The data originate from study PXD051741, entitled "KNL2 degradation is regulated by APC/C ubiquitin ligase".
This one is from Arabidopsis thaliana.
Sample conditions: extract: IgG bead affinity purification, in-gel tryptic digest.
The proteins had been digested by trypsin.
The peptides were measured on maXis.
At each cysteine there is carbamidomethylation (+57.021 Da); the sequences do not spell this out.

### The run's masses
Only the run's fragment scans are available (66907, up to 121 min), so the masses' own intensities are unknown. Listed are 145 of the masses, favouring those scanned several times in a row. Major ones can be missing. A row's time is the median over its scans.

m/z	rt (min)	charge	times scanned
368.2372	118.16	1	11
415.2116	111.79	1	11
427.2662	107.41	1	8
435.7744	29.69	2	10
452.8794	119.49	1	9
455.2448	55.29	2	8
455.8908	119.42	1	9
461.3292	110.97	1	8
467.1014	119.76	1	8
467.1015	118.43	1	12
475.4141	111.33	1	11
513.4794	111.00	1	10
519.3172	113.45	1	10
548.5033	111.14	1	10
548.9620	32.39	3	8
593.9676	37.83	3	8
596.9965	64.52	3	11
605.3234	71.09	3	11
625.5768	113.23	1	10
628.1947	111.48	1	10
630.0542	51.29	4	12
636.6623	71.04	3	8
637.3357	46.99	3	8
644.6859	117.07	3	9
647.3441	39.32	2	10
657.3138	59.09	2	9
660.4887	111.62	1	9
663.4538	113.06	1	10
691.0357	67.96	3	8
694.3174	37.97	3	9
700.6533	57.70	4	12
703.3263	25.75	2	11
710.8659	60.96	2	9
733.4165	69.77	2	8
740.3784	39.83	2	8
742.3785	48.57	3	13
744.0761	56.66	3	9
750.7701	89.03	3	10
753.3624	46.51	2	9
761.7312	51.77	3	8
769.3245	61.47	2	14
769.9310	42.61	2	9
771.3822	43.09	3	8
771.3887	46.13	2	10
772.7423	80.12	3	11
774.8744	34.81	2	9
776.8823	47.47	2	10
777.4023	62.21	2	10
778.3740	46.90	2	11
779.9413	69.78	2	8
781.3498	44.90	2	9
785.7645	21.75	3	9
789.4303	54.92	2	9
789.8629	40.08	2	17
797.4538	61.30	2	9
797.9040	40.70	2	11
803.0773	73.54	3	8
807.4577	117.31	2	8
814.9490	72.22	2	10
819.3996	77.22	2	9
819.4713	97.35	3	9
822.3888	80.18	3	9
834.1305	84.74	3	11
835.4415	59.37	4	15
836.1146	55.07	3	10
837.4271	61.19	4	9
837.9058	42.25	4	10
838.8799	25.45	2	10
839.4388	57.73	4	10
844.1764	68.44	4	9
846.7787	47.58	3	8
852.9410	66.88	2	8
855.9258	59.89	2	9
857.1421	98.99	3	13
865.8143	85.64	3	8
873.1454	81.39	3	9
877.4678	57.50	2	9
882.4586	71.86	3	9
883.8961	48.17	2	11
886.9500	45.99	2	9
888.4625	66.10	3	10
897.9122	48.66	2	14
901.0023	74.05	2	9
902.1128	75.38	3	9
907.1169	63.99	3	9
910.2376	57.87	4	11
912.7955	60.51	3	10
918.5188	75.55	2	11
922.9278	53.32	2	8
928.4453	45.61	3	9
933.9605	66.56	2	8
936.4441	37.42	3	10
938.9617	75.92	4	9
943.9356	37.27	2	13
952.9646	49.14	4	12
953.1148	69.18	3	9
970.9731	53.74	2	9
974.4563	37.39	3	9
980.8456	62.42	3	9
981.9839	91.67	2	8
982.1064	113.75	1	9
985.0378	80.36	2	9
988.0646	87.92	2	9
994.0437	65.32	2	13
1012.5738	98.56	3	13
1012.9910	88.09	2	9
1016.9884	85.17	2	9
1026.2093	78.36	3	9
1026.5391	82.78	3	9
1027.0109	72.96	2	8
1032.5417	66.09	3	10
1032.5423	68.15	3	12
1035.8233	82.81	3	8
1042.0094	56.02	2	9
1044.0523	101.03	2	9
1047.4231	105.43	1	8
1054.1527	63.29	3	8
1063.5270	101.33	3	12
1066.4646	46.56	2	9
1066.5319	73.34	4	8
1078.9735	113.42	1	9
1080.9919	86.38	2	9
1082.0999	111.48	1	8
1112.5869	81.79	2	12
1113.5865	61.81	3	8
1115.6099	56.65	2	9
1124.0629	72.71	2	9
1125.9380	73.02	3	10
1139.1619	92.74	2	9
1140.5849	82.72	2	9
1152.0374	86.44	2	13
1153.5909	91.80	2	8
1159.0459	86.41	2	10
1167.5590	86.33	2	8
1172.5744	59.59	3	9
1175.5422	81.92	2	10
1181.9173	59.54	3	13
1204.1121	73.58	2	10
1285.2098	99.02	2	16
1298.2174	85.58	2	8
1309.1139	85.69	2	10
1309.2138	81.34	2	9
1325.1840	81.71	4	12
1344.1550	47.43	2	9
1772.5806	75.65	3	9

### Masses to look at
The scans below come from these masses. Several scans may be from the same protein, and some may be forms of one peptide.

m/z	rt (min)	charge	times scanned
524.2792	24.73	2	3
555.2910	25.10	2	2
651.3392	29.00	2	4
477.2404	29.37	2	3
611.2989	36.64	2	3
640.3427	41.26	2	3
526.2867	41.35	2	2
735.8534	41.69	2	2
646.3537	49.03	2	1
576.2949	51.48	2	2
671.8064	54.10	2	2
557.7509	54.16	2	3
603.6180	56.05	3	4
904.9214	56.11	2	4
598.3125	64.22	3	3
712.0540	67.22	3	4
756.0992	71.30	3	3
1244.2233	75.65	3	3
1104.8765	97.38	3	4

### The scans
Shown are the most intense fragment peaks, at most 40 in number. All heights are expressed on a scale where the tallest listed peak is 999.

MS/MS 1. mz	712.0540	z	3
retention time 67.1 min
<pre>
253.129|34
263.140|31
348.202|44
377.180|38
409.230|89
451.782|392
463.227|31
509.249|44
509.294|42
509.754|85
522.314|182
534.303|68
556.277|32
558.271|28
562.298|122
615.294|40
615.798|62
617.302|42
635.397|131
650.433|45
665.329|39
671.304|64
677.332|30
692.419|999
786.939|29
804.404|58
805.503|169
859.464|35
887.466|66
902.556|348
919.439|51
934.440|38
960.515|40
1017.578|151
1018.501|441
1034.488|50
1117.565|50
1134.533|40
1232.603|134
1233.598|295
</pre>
Proposed peptides:
1) DAYIVVKDNAKMISQPTLK (prob. 0.60)
2) something unlisted (prob. 0.40)
Peak labels: b4 = 463.227, b9^2 = 509.754, b5 = 562.298, y14^2 = 786.939, b16^2 = 887.466, b9 = 1018.501

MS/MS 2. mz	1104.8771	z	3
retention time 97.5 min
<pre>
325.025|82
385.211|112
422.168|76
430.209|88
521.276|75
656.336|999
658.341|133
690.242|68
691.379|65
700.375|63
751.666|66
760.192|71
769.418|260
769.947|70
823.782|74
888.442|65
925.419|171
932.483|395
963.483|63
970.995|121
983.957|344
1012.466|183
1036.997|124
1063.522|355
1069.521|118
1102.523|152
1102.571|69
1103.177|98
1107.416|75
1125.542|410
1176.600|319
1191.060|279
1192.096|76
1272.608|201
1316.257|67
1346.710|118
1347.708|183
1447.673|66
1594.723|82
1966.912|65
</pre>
Proposed peptides:
1) SPISPAFSTSEDDIFSWVGIIMYLPTADPR (prob. 0.90)
Peak labels: b4 = 385.211, int(SWVG) = 430.209, int(IIMY) = 521.276, y6 = 656.336, b7 = 700.375, y7 = 769.418, b9 = 888.442, y8 = 932.483, y9 = 1063.522, y10 = 1176.600, y12 = 1346.710, y12 13C = 1347.708, b14 = 1447.673, b15 = 1594.723, b18 = 1966.912

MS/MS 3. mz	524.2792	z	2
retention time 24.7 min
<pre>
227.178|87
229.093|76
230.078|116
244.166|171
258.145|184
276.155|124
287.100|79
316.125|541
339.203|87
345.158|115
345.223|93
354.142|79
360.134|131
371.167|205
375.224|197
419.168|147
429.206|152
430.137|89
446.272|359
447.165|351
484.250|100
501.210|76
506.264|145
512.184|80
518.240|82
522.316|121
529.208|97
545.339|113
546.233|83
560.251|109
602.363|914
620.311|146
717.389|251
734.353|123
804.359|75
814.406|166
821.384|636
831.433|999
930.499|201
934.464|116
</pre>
Proposed peptides:
1) ILSNNMVEK (prob. 0.99)
Peak labels: b2 = 227.178, y2-H2O = 258.145, y2 = 276.155, int(SNN) = 316.125, int(NMV) = 345.158, int(NNM) = 360.134, y3 = 375.224, int(LSNN) = 429.206, int(SNNM) = 447.165, y4 = 506.264, y5 = 620.311, y6 = 734.353, y7-NH3 = 804.359, y7 = 821.384, y8 = 934.464

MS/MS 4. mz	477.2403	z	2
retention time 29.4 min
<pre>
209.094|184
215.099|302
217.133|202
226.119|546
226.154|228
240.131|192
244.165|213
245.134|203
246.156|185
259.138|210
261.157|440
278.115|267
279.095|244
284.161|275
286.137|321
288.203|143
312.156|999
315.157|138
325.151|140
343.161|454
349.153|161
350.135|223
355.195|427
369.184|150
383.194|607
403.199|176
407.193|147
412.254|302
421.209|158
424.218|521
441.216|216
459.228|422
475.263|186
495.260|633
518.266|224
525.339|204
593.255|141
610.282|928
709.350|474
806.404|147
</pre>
Proposed peptides:
1) FPVDAYNK (prob. 0.99)
Peak labels: a2 = 217.133, y2 = 261.157, int(PVD) = 312.156, int(AYN) = 349.153, int(DAY) = 350.135, int(PVDA) = 383.194, y3-NH3 = 407.193, y3 = 424.218, b4-H2O = 441.216, b4 = 459.228, y4 = 495.260, y5-NH3 = 593.255, y5 = 610.282, y6 = 709.350, y7 = 806.404

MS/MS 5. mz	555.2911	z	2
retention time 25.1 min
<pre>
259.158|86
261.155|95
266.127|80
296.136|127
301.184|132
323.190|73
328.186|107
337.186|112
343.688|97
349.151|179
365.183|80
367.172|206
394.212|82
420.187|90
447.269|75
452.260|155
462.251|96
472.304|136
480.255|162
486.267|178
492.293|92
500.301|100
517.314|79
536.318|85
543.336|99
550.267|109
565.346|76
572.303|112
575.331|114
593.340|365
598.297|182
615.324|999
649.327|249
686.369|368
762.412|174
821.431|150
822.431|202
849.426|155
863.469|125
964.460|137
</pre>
Proposed peptides:
1) RFPVDAYNK (prob. 0.99)
Peak labels: y2 = 261.155, b6^2 = 343.688, int(AYN) = 349.151, a4 = 472.304, b4 = 500.301, b5-NH3 = 598.297, b5 = 615.324, b6 = 686.369, a7 = 821.431, b7 = 849.426

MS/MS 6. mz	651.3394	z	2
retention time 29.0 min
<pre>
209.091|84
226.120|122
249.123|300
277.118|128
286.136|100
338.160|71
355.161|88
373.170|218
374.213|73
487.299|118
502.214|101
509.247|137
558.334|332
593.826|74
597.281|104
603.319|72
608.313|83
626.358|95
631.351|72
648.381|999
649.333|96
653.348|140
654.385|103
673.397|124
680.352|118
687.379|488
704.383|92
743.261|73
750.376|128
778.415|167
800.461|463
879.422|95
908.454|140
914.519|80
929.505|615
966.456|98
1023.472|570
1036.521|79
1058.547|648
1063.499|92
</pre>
Proposed peptides:
1) DKEELEALQAR (prob. 0.99)
Peak labels: b2-H2O = 226.120, b3-H2O = 355.161, b3 = 373.170, y3 = 374.213, y4 = 487.299, b4 = 502.214, y5 = 558.334, y10^2 = 593.826, b5-H2O = 597.281, y6 = 687.379, y7 = 800.461, y8 = 929.505, y9 = 1058.547

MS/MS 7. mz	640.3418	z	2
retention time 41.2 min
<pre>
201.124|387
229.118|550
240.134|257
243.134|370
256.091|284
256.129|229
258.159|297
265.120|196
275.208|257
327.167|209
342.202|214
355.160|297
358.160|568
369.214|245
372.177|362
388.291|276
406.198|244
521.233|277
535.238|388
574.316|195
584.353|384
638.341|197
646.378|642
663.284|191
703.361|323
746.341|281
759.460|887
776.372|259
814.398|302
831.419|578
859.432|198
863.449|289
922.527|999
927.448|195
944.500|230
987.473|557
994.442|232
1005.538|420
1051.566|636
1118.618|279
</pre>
Proposed peptides:
1) DLEYIEELKK (prob. 0.99)
Peak labels: a2 = 201.124, b2 = 229.118, int(LE) = 243.134, y2 = 275.208, b3 = 358.160, int(IEE) = 372.177, y3 = 388.291, int(LEY) = 406.198, int(EYIE) = 535.238, y9-NH3^2 = 574.316, y5 = 646.378, y6 = 759.460, y7 = 922.527, b8-H2O = 987.473, y8 = 1051.566

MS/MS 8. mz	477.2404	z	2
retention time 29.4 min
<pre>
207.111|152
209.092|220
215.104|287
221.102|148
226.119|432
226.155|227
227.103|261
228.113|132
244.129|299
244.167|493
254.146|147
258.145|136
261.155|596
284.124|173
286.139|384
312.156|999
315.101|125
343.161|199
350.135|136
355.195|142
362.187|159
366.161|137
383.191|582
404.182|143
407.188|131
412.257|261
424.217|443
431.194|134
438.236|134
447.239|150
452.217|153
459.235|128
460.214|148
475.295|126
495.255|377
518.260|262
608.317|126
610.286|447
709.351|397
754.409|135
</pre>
Same precursor as scan 4 and at about the same time. Shared peaks include that scan's y2, y3, y4, y5 and y6.
Proposed peptides:
1) FPVDAYNK (prob. 0.99)
Peak labels: y2-NH3 = 244.129, y2 = 261.155, int(VDA) = 286.139, int(PVD) = 312.156, int(DAY) = 350.135, int(PVDA) = 383.191, y3-NH3 = 407.188, y3 = 424.217, y4 = 495.255, y5 = 610.286, y6 = 709.351

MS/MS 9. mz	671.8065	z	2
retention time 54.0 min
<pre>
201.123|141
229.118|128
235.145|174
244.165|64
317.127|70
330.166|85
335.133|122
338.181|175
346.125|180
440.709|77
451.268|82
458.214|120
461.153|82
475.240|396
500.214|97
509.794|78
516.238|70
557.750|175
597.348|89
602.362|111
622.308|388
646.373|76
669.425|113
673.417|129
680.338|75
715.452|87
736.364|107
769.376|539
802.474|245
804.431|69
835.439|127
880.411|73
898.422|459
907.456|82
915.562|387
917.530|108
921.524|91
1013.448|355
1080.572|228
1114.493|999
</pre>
Proposed peptides:
1) DITDEFFHYR (prob. 0.99)
Peak labels: a2 = 201.123, b2 = 229.118, b3 = 330.166, y2 = 338.181, int(TDE) = 346.125, y6-H2O^2 = 440.709, y3-NH3 = 458.214, y3 = 475.240, y8^2 = 557.750, y4 = 622.308, y5 = 769.376, y6-H2O = 880.411, y6 = 898.422, y7 = 1013.448, y8 = 1114.493

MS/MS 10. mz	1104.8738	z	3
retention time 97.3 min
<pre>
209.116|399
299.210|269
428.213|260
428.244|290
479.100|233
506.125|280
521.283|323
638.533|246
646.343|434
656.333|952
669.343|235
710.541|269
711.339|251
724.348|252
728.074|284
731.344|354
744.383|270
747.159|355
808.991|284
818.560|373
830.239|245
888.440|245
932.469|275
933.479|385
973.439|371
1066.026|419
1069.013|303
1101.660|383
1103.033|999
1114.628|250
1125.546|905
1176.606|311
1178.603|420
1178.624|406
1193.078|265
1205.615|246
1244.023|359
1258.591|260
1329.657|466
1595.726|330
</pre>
Same precursor as scan 2 and at about the same time. Shared peaks include that scan's b9, y6, y8 and y10.
Proposed peptides:
1) SPISPAFSTSEDDIFSWVGIIMYLPTADPR (prob. 0.60)
2) something unlisted (prob. 0.40)
Peak labels: y6 = 656.333, b9 = 888.440, y8 = 932.469, y16^2 = 933.479, y10 = 1176.606

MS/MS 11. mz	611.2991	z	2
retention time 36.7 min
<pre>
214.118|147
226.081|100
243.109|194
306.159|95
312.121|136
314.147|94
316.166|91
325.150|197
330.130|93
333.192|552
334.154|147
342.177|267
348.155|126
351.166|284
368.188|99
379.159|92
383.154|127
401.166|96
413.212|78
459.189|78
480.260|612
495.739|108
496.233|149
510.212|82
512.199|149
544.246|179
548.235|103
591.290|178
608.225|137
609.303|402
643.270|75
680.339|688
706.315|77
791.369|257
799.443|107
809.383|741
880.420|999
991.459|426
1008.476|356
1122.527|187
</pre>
Proposed peptides:
1) VNQAEAEFWK (prob. 0.99)
Peak labels: b2 = 214.118, int(NQ) = 243.109, int(FW-CO) = 306.159, int(EAE-H2O) = 312.121, int(NQA) = 314.147, y2-NH3 = 316.166, b3-NH3 = 325.150, int(EAE) = 330.130, y2 = 333.192, int(FW) = 334.154, b3 = 342.177, int(AEF) = 348.155, int(AEAE) = 401.166, b4 = 413.212, y3 = 480.260, y8-H2O^2 = 495.739, y8-NH3^2 = 496.233, y4-H2O = 591.290, y4 = 609.303, y5 = 680.339, y6-H2O = 791.369, y6 = 809.383, y7 = 880.420, y8-NH3 = 991.459, y8 = 1008.476, y9 = 1122.527

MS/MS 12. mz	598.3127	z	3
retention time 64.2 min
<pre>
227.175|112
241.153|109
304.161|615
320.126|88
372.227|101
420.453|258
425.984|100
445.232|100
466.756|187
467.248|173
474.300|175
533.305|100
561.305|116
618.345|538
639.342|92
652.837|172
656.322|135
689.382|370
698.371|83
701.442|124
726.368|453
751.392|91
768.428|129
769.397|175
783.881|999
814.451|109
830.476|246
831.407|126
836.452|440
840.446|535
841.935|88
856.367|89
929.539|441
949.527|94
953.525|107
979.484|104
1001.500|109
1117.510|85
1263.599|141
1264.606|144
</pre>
Proposed peptides:
1) LIDFGLSDFIRPDER (prob. 0.90)
Peak labels: b2 = 227.175, y2 = 304.161, int(DFG) = 320.126, y7^2 = 466.756, b11^2 = 639.342, y11^2 = 652.837, y12^2 = 726.368, y13^2 = 783.881, y14-H2O^2 = 831.407, y9-NH3 = 1117.510
Likely co-fragmented peptide: LPGISETAAIFAGVDVTK, charge 3, m/z 597.00; its peaks: y6 = 618.345, y7 = 689.382, b7 = 698.371, y8 = 836.452, b9 = 840.446, b10 = 953.525

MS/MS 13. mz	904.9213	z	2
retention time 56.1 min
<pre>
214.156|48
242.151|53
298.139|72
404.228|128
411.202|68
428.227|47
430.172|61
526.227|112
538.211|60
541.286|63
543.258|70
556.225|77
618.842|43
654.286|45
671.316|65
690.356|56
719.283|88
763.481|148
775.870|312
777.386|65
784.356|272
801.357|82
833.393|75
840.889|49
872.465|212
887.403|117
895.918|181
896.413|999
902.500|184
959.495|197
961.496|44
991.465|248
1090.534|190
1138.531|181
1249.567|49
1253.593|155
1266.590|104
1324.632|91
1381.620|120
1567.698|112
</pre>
Proposed peptides:
1) QLWDQFSAYEHWAK (prob. 0.99)
Peak labels: a2 = 214.156, b2 = 242.151, y3 = 404.228, b3-NH3 = 411.202, b3 = 428.227, int(WDQ) = 430.172, b4-NH3 = 526.227, y4 = 541.286, b4 = 543.258, b5-NH3 = 654.286, b5 = 671.316, y12^2 = 784.356, b6-NH3 = 801.357, y6 = 833.393, y13^2 = 840.889, b7-H2O = 887.403, prec-H2O^2 = 895.918, prec-NH3^2 = 896.413, y8 = 991.465, y9 = 1138.531, y10-NH3 = 1249.567, y10 = 1266.590, y11 = 1381.620, y12 = 1567.698
Likely co-fragmented peptide: EEPEAYMSPAMDAVLR, charge 2, m/z 904.92; its peaks: b5 = 556.225, b6 = 719.283, y8 = 872.465, y9 = 959.495, y10 = 1090.534, y12 = 1324.632

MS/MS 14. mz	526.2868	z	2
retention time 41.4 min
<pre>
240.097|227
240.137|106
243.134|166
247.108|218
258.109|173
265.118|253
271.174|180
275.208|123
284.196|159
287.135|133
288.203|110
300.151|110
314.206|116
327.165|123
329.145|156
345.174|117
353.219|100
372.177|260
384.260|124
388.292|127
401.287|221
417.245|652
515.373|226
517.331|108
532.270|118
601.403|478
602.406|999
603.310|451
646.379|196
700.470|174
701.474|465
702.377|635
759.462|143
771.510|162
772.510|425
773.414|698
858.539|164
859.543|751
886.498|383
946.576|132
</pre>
Compared with scan 7, this peptide measures about 228.11 Da lighter. Recurring here: that scan's y2, y3, y5 and y6.
Proposed peptides:
1) EYIEELKK (prob. 0.90)
Peak labels: a2 = 265.118, y2 = 275.208, y3 = 388.292, y4 = 517.331, y5 = 646.379, y6 = 759.462

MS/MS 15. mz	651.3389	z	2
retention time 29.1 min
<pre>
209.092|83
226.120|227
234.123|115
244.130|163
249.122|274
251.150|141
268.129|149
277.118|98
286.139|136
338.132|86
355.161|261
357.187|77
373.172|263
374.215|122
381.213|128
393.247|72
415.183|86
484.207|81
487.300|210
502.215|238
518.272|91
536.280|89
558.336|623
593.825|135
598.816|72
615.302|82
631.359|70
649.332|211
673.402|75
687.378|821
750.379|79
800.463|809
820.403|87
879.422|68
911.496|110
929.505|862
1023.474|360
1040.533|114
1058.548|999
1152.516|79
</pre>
Same precursor as scan 6 and at about the same time. Shared peaks include scan 6's y3, y4, y5, y6, y7, y8, y9 and y10^2.
Proposed peptides:
1) DKEELEALQAR (prob. 0.99)
Peak labels: b2-H2O = 226.120, b2 = 244.130, b3-H2O = 355.161, y3-NH3 = 357.187, b3 = 373.172, y3 = 374.215, b4-H2O = 484.207, y4 = 487.300, b4 = 502.215, y5 = 558.336, y10^2 = 593.825, b5 = 615.302, y6 = 687.378, y7 = 800.463, y8-H2O = 911.496, y8 = 929.505, y9-H2O = 1040.533, y9 = 1058.548

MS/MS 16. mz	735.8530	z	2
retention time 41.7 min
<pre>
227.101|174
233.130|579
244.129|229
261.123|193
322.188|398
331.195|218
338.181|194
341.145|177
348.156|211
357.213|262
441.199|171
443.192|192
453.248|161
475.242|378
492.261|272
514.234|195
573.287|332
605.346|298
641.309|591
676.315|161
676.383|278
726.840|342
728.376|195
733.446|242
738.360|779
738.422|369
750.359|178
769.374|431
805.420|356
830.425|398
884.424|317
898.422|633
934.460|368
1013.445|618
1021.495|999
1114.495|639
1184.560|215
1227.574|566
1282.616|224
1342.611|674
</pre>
Relative to scan 9, the neutral mass is about 128.09 Da heavier. The peaks in common include scan 9's y2, y3, y5, y6, y7 and y8. Shifted by that mass: that scan's b2 to 357.213 (b3 here).
Proposed peptides:
1) KDITDEFFHYR (prob. 0.99)
Peak labels: b2-NH3 = 227.101, b2 = 244.129, y2 = 338.181, b3 = 357.213, y6-NH3^2 = 441.199, y3 = 475.242, b5 = 573.287, prec-H2O^2 = 726.840, y5 = 769.374, y6 = 898.422, y7 = 1013.445, y8 = 1114.495, y9 = 1227.574, y10 = 1342.611
Likely co-fragmented peptide: GEPYSEEAISVMR, charge 2, m/z 734.34; its peaks: y4 = 492.261, y5 = 605.346, y6 = 676.383, y7 = 805.420, y8 = 934.460, y9 = 1021.495, y10 = 1184.560

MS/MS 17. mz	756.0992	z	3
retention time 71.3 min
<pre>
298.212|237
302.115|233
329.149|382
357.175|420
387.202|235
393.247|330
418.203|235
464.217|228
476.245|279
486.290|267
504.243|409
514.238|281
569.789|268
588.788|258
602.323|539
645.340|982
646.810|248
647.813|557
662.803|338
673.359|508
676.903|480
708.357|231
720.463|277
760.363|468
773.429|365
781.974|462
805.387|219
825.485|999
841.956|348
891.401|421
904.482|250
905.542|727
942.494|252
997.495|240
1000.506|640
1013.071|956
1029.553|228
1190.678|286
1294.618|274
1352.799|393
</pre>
Proposed peptides:
1) IQDFISPLPGWIVESLKPVK (prob. 0.90)
Peak labels: b3 = 357.175, b4 = 504.243, y12^2 = 676.903, y14^2 = 781.974, y15^2 = 825.485, y18^2 = 1013.071, y12 = 1352.799

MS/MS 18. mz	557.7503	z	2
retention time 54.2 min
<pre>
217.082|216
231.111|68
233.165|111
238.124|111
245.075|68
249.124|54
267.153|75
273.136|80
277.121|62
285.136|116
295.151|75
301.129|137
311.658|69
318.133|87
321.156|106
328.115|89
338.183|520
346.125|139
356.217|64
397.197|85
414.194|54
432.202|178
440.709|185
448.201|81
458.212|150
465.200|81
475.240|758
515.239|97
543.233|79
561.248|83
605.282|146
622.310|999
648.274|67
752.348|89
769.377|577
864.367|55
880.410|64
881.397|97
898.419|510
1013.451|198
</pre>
Compared with scan 9, the neutral mass is about 228.11 Da lighter. Recurring here: that scan's y2, y3, y4, y5, y6 and y7.
Proposed peptides:
1) TDEFFHYR (prob. 0.99)
Peak labels: b2 = 217.082, int(DE) = 245.075, int(EF-CO) = 249.124, int(HY-CO) = 273.136, int(EF) = 277.121, int(FH) = 285.136, int(HY) = 301.129, y4^2 = 311.658, a3 = 318.133, y2-NH3 = 321.156, b3-H2O = 328.115, y2 = 338.183, b3 = 346.125, int(FFH) = 432.202, y6-H2O^2 = 440.709, int(FHY) = 448.201, y3-NH3 = 458.212, y3 = 475.240, int(EFFH) = 561.248, y4-NH3 = 605.282, y4 = 622.310, y5-NH3 = 752.348, y5 = 769.377, y6-H2O = 880.410, y6-NH3 = 881.397, y6 = 898.419, y7 = 1013.451

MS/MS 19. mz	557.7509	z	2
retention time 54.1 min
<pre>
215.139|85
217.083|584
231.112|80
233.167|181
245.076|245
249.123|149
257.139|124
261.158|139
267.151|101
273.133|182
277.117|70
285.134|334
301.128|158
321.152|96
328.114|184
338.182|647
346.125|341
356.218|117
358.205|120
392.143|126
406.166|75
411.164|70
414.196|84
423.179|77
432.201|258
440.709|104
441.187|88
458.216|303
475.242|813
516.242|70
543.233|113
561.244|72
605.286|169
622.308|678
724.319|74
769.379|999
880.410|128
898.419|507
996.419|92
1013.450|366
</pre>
The same precursor as scan 18 and at about the same time. Recurring here: scan 18's b2, b3, y2, y3, y4, y5, y6 and y7.
Proposed peptides:
1) TDEFFHYR (prob. 0.99)
Peak labels: b2 = 217.083, int(DE) = 245.076, int(EF-CO) = 249.123, int(FH-CO) = 257.139, int(HY-CO) = 273.133, int(EF) = 277.117, int(FH) = 285.134, int(HY) = 301.128, y2-NH3 = 321.152, b3-H2O = 328.114, y2 = 338.182, b3 = 346.125, int(DEF) = 392.143, int(FFH) = 432.201, y6-H2O^2 = 440.709, y3-NH3 = 458.216, y3 = 475.242, int(EFFH) = 561.244, y4-NH3 = 605.286, y4 = 622.308, y5 = 769.379, y6-H2O = 880.410, y6 = 898.419, y7-NH3 = 996.419, y7 = 1013.450

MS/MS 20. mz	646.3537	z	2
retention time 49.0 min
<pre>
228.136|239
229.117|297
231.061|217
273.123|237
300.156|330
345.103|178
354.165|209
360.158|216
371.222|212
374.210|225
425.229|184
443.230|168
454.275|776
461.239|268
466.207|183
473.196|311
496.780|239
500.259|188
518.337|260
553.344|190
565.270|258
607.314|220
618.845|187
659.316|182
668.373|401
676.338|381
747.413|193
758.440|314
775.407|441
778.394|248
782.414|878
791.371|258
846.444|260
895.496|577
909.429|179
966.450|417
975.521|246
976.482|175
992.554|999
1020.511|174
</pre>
Proposed peptides:
1) ALDPLNDVHVAK (prob. 0.99)
Peak labels: int(LN) = 228.136, int(LD) = 229.117, b3 = 300.156, y4 = 454.275, int(NDVH) = 466.207, y9^2 = 496.780, y5 = 553.344, b6-NH3 = 607.314, y6 = 668.373, int(PLNDVH) = 676.338, y7 = 782.414, y8 = 895.496, y9-NH3 = 975.521, y9 = 992.554

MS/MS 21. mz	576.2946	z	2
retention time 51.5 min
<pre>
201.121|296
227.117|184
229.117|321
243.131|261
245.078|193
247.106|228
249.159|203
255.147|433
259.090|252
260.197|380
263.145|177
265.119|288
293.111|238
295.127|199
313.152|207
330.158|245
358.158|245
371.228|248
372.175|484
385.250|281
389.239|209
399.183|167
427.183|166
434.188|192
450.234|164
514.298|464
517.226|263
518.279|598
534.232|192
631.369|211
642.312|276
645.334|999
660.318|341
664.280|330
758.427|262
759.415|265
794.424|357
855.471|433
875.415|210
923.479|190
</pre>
Relative to scan 7, this peptide measures about 128.09 Da lighter. The peaks in common include that scan's b2 and b3. Shifted by that mass: scan 7's y3 to 260.197 (y2 here), y5 to 518.279 (y4 here), y6 to 631.369 (y5 here), y7 to 794.424 (y6 here), y8 to 923.479 (y7 here).
Proposed peptides:
1) DLEYIEELK (prob. 0.99)
Peak labels: a2 = 201.121, b2 = 229.117, y2 = 260.197, b3 = 358.158, y3-H2O = 371.228, int(IEE) = 372.175, y3 = 389.239, y4 = 518.279, y5 = 631.369, y6 = 794.424, y7 = 923.479

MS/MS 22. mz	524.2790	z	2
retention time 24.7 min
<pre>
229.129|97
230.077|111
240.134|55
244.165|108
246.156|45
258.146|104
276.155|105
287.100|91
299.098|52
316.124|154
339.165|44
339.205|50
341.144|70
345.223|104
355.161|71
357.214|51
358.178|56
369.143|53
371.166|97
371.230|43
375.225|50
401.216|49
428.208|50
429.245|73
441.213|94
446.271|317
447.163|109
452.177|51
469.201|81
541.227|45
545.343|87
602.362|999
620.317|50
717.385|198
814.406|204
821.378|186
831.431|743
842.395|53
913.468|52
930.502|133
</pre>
Same precursor as scan 3 and at about the same time. Recurring here: that scan's y2, y3, y5 and y7.
Proposed peptides:
1) ILSNNMVEK (prob. 0.90)
Peak labels: y2-H2O = 258.146, y2 = 276.155, y3-H2O = 357.214, y3 = 375.225, y5 = 620.317, y7 = 821.378

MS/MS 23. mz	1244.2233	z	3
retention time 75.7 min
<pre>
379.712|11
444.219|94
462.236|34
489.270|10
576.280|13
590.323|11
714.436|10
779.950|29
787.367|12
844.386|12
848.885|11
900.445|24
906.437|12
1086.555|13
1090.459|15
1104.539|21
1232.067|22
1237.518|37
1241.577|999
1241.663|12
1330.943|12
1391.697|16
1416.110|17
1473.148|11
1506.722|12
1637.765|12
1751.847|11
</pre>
Proposed peptides:
1) VGWSDEILGFDCGGQQWVSESCFPAGTLANPSMK (prob. 0.60)
2) something unlisted (prob. 0.40)
Peak labels: y4 = 462.236, y5 = 576.280, b7 = 787.367, y16^2 = 848.885, b8 = 900.445, y11 = 1086.555, b10 = 1104.539, y26^2 = 1416.110

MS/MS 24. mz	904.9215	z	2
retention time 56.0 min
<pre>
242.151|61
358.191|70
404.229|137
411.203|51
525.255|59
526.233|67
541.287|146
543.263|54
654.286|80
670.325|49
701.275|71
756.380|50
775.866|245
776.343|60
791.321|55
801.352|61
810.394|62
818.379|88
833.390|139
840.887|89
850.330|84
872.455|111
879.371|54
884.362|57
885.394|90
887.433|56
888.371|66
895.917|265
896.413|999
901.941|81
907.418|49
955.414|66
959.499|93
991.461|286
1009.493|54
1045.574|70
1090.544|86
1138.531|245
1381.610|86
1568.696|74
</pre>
The same precursor as scan 13 and at about the same time. Recurring here: scan 13's b4, y3, y4, y6, y8, y9, y11 and y13^2.
Proposed peptides:
1) QLWDQFSAYEHWAK (prob. 0.99)
Peak labels: b2 = 242.151, y3 = 404.229, b3-NH3 = 411.203, b4-H2O = 525.255, b4-NH3 = 526.233, y4 = 541.287, b4 = 543.263, b5-NH3 = 654.286, y5 = 670.325, b6-NH3 = 801.352, b6 = 818.379, y6 = 833.390, y13^2 = 840.887, b7-NH3 = 888.371, prec-H2O^2 = 895.917, prec-NH3^2 = 896.413, y8 = 991.461, y9 = 1138.531, y11 = 1381.610

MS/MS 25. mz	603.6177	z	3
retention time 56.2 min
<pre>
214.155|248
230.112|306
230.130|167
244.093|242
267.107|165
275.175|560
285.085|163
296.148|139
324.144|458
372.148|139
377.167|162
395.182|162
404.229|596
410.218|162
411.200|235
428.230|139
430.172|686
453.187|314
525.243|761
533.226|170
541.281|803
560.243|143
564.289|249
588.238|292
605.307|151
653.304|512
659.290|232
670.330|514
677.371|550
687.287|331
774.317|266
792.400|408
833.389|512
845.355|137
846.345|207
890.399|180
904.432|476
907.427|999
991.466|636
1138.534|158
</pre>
The same neutral mass as scan 24, at another charge and at about the same time. Recurring here: scan 24's y3, y5, y6, y8 and y9.
Proposed peptides:
1) QLWDQFSAYEHWAK (prob. 0.99)
Peak labels: a2 = 214.155, int(DQ) = 244.093, int(EH) = 267.107, int(HW) = 324.144, int(HWA) = 395.182, y3 = 404.229, b3-H2O = 410.218, b3-NH3 = 411.200, b3 = 428.230, int(WDQ) = 430.172, int(EHW) = 453.187, b4-H2O = 525.243, b5-H2O = 653.304, y5 = 670.330, y6 = 833.389, y7 = 904.432, y8 = 991.466, y9 = 1138.534

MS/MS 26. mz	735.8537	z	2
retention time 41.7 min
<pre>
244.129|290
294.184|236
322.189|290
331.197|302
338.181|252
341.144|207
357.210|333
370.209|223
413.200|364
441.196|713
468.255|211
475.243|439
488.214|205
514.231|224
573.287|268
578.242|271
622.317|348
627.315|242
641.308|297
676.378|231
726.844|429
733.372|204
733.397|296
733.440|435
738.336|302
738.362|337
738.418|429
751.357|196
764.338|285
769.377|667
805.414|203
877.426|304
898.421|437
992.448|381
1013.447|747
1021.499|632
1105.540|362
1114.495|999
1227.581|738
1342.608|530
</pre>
Same precursor as scan 16 and at about the same time. Shared peaks include scan 16's y2, y3, y5, y6, y7, y8, y9 and y10.
Proposed peptides:
1) KDITDEFFHYR (prob. 0.99)
Peak labels: b2 = 244.129, y2 = 338.181, b3 = 357.210, y6-NH3^2 = 441.196, y3 = 475.243, b5 = 573.287, prec-H2O^2 = 726.844, y5 = 769.377, y6 = 898.421, y7 = 1013.447, y8 = 1114.495, y9 = 1227.581, y10 = 1342.608

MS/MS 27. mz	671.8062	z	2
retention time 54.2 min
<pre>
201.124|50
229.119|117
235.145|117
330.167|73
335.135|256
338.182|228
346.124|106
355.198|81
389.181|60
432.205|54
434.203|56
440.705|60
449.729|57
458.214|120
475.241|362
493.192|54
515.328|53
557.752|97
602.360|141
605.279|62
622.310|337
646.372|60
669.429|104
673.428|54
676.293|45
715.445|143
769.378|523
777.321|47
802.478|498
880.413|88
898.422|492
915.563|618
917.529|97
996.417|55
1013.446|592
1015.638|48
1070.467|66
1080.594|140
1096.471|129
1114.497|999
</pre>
The same precursor as scan 9 and at about the same time. Recurring here: that scan's y2, y3, y4, y5, y6, y7, y8 and y8^2.
Proposed peptides:
1) DITDEFFHYR (prob. 0.99)
Peak labels: a2 = 201.124, b2 = 229.119, b3 = 330.167, y2 = 338.182, int(TDE) = 346.124, int(FFH) = 432.205, y6-H2O^2 = 440.705, y3-NH3 = 458.214, y3 = 475.241, int(TDEF) = 493.192, y8^2 = 557.752, y4-NH3 = 605.279, y4 = 622.310, y5 = 769.378, y6-H2O = 880.413, y6 = 898.422, y7-NH3 = 996.417, y7 = 1013.446, y8 = 1114.497

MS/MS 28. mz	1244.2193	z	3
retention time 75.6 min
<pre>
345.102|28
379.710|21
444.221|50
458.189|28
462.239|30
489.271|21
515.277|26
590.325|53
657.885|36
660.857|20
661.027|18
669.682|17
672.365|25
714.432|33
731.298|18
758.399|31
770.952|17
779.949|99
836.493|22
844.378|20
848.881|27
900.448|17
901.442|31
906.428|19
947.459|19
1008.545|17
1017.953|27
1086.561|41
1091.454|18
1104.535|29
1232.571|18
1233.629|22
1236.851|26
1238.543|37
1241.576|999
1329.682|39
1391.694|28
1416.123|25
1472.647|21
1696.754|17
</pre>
Proposed peptides:
1) VGWSDEILGFDCGGQQWVSESCFPAGTLANPSMK (prob. 0.60)
2) something unlisted (prob. 0.40)
Peak labels: y4-H2O = 444.221, y4 = 462.239, y16^2 = 848.881, b8 = 900.448, y9-NH3 = 901.442, y11 = 1086.561, b10 = 1104.535, y12 = 1233.629, prec-NH3^3 = 1238.543, y26^2 = 1416.123, y27^2 = 1472.647, y16 = 1696.754

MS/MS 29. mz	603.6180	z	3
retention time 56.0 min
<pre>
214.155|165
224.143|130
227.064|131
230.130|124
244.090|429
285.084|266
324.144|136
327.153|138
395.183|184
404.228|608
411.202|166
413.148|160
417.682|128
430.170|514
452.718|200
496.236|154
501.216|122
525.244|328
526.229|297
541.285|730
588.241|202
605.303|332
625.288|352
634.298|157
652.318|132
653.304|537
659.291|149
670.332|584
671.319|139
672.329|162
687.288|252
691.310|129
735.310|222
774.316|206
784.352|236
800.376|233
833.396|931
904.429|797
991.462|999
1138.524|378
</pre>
Same precursor as scan 25 and at about the same time. The peaks in common include that scan's y3, y5, y6, y7, y8 and y9.
Proposed peptides:
1) QLWDQFSAYEHWAK (prob. 0.99)
Peak labels: a2 = 214.155, b2-H2O = 224.143, int(DQ) = 244.090, int(HW) = 324.144, y5-NH3^2 = 327.153, int(HWA) = 395.183, y3 = 404.228, b3-NH3 = 411.202, int(WDQ) = 430.170, y7^2 = 452.718, y8^2 = 496.236, b4-H2O = 525.244, b4-NH3 = 526.229, y4 = 541.285, y10-NH3^2 = 625.288, y5-H2O = 652.318, b5-H2O = 653.304, y5 = 670.332, b5 = 671.319, y11^2 = 691.310, y12^2 = 784.352, b6-H2O = 800.376, y6 = 833.396, y7 = 904.429, y8 = 991.462, y9 = 1138.524

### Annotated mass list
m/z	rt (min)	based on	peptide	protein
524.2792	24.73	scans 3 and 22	ILSNNMVEK	GLDH
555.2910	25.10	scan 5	RFPVDAYNK	GLDH
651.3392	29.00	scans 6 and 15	DKEELEALQAR	GLDH
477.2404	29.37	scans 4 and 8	FPVDAYNK	GLDH
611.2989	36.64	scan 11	VNQAEAEFWK	GLDH
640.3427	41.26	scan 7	DLEYIEELKK	GLDH
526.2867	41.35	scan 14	EYIEELKK	GLDH
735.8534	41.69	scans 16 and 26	KDITDEFFHYR	GLDH
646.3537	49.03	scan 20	ALDPLNDVHVAK	GLDH
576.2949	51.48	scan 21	DLEYIEELK	GLDH
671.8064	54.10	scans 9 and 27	DITDEFFHYR	GLDH
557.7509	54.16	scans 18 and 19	TDEFFHYR	GLDH
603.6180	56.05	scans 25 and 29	QLWDQFSAYEHWAK	GLDH
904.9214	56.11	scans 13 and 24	QLWDQFSAYEHWAK	GLDH
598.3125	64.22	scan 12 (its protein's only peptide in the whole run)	LIDFGLSDFIRPDER	CRK3 (rests on one peptide)
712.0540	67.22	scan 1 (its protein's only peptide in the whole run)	DAYIVVKDNAKMISQPTLK (uncertain)	At1g10910, if the peptide is right (rests on one peptide)
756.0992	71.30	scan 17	IQDFISPLPGWIVESLKPVK	TEB
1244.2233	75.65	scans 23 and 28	VGWSDEILGFDCGGQQWVSESCFPAGTLANPSMK (uncertain)	GLDH, if the peptide is right
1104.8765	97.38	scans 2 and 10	SPISPAFSTSEDDIFSWVGIIMYLPTADPR	GLDH

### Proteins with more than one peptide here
- Scans 2, 3, 4, 5, 6, 7, 8, 9, 11, 13, 14, 15, 16, 18, 19, 20, 21, 22, 24, 25, 26, 27 and 29: 14 peptides of L-galactono-1,4-lactone dehydrogenase, mitochondrial (GLDH, Q9SU56). These scans cover residues 401-422, 463-472, 495-524, 527-537, 543-556, 562-572, 576-584 and 594-602 of its 610 residues. Scans 10, 23 and 28 may belong here too.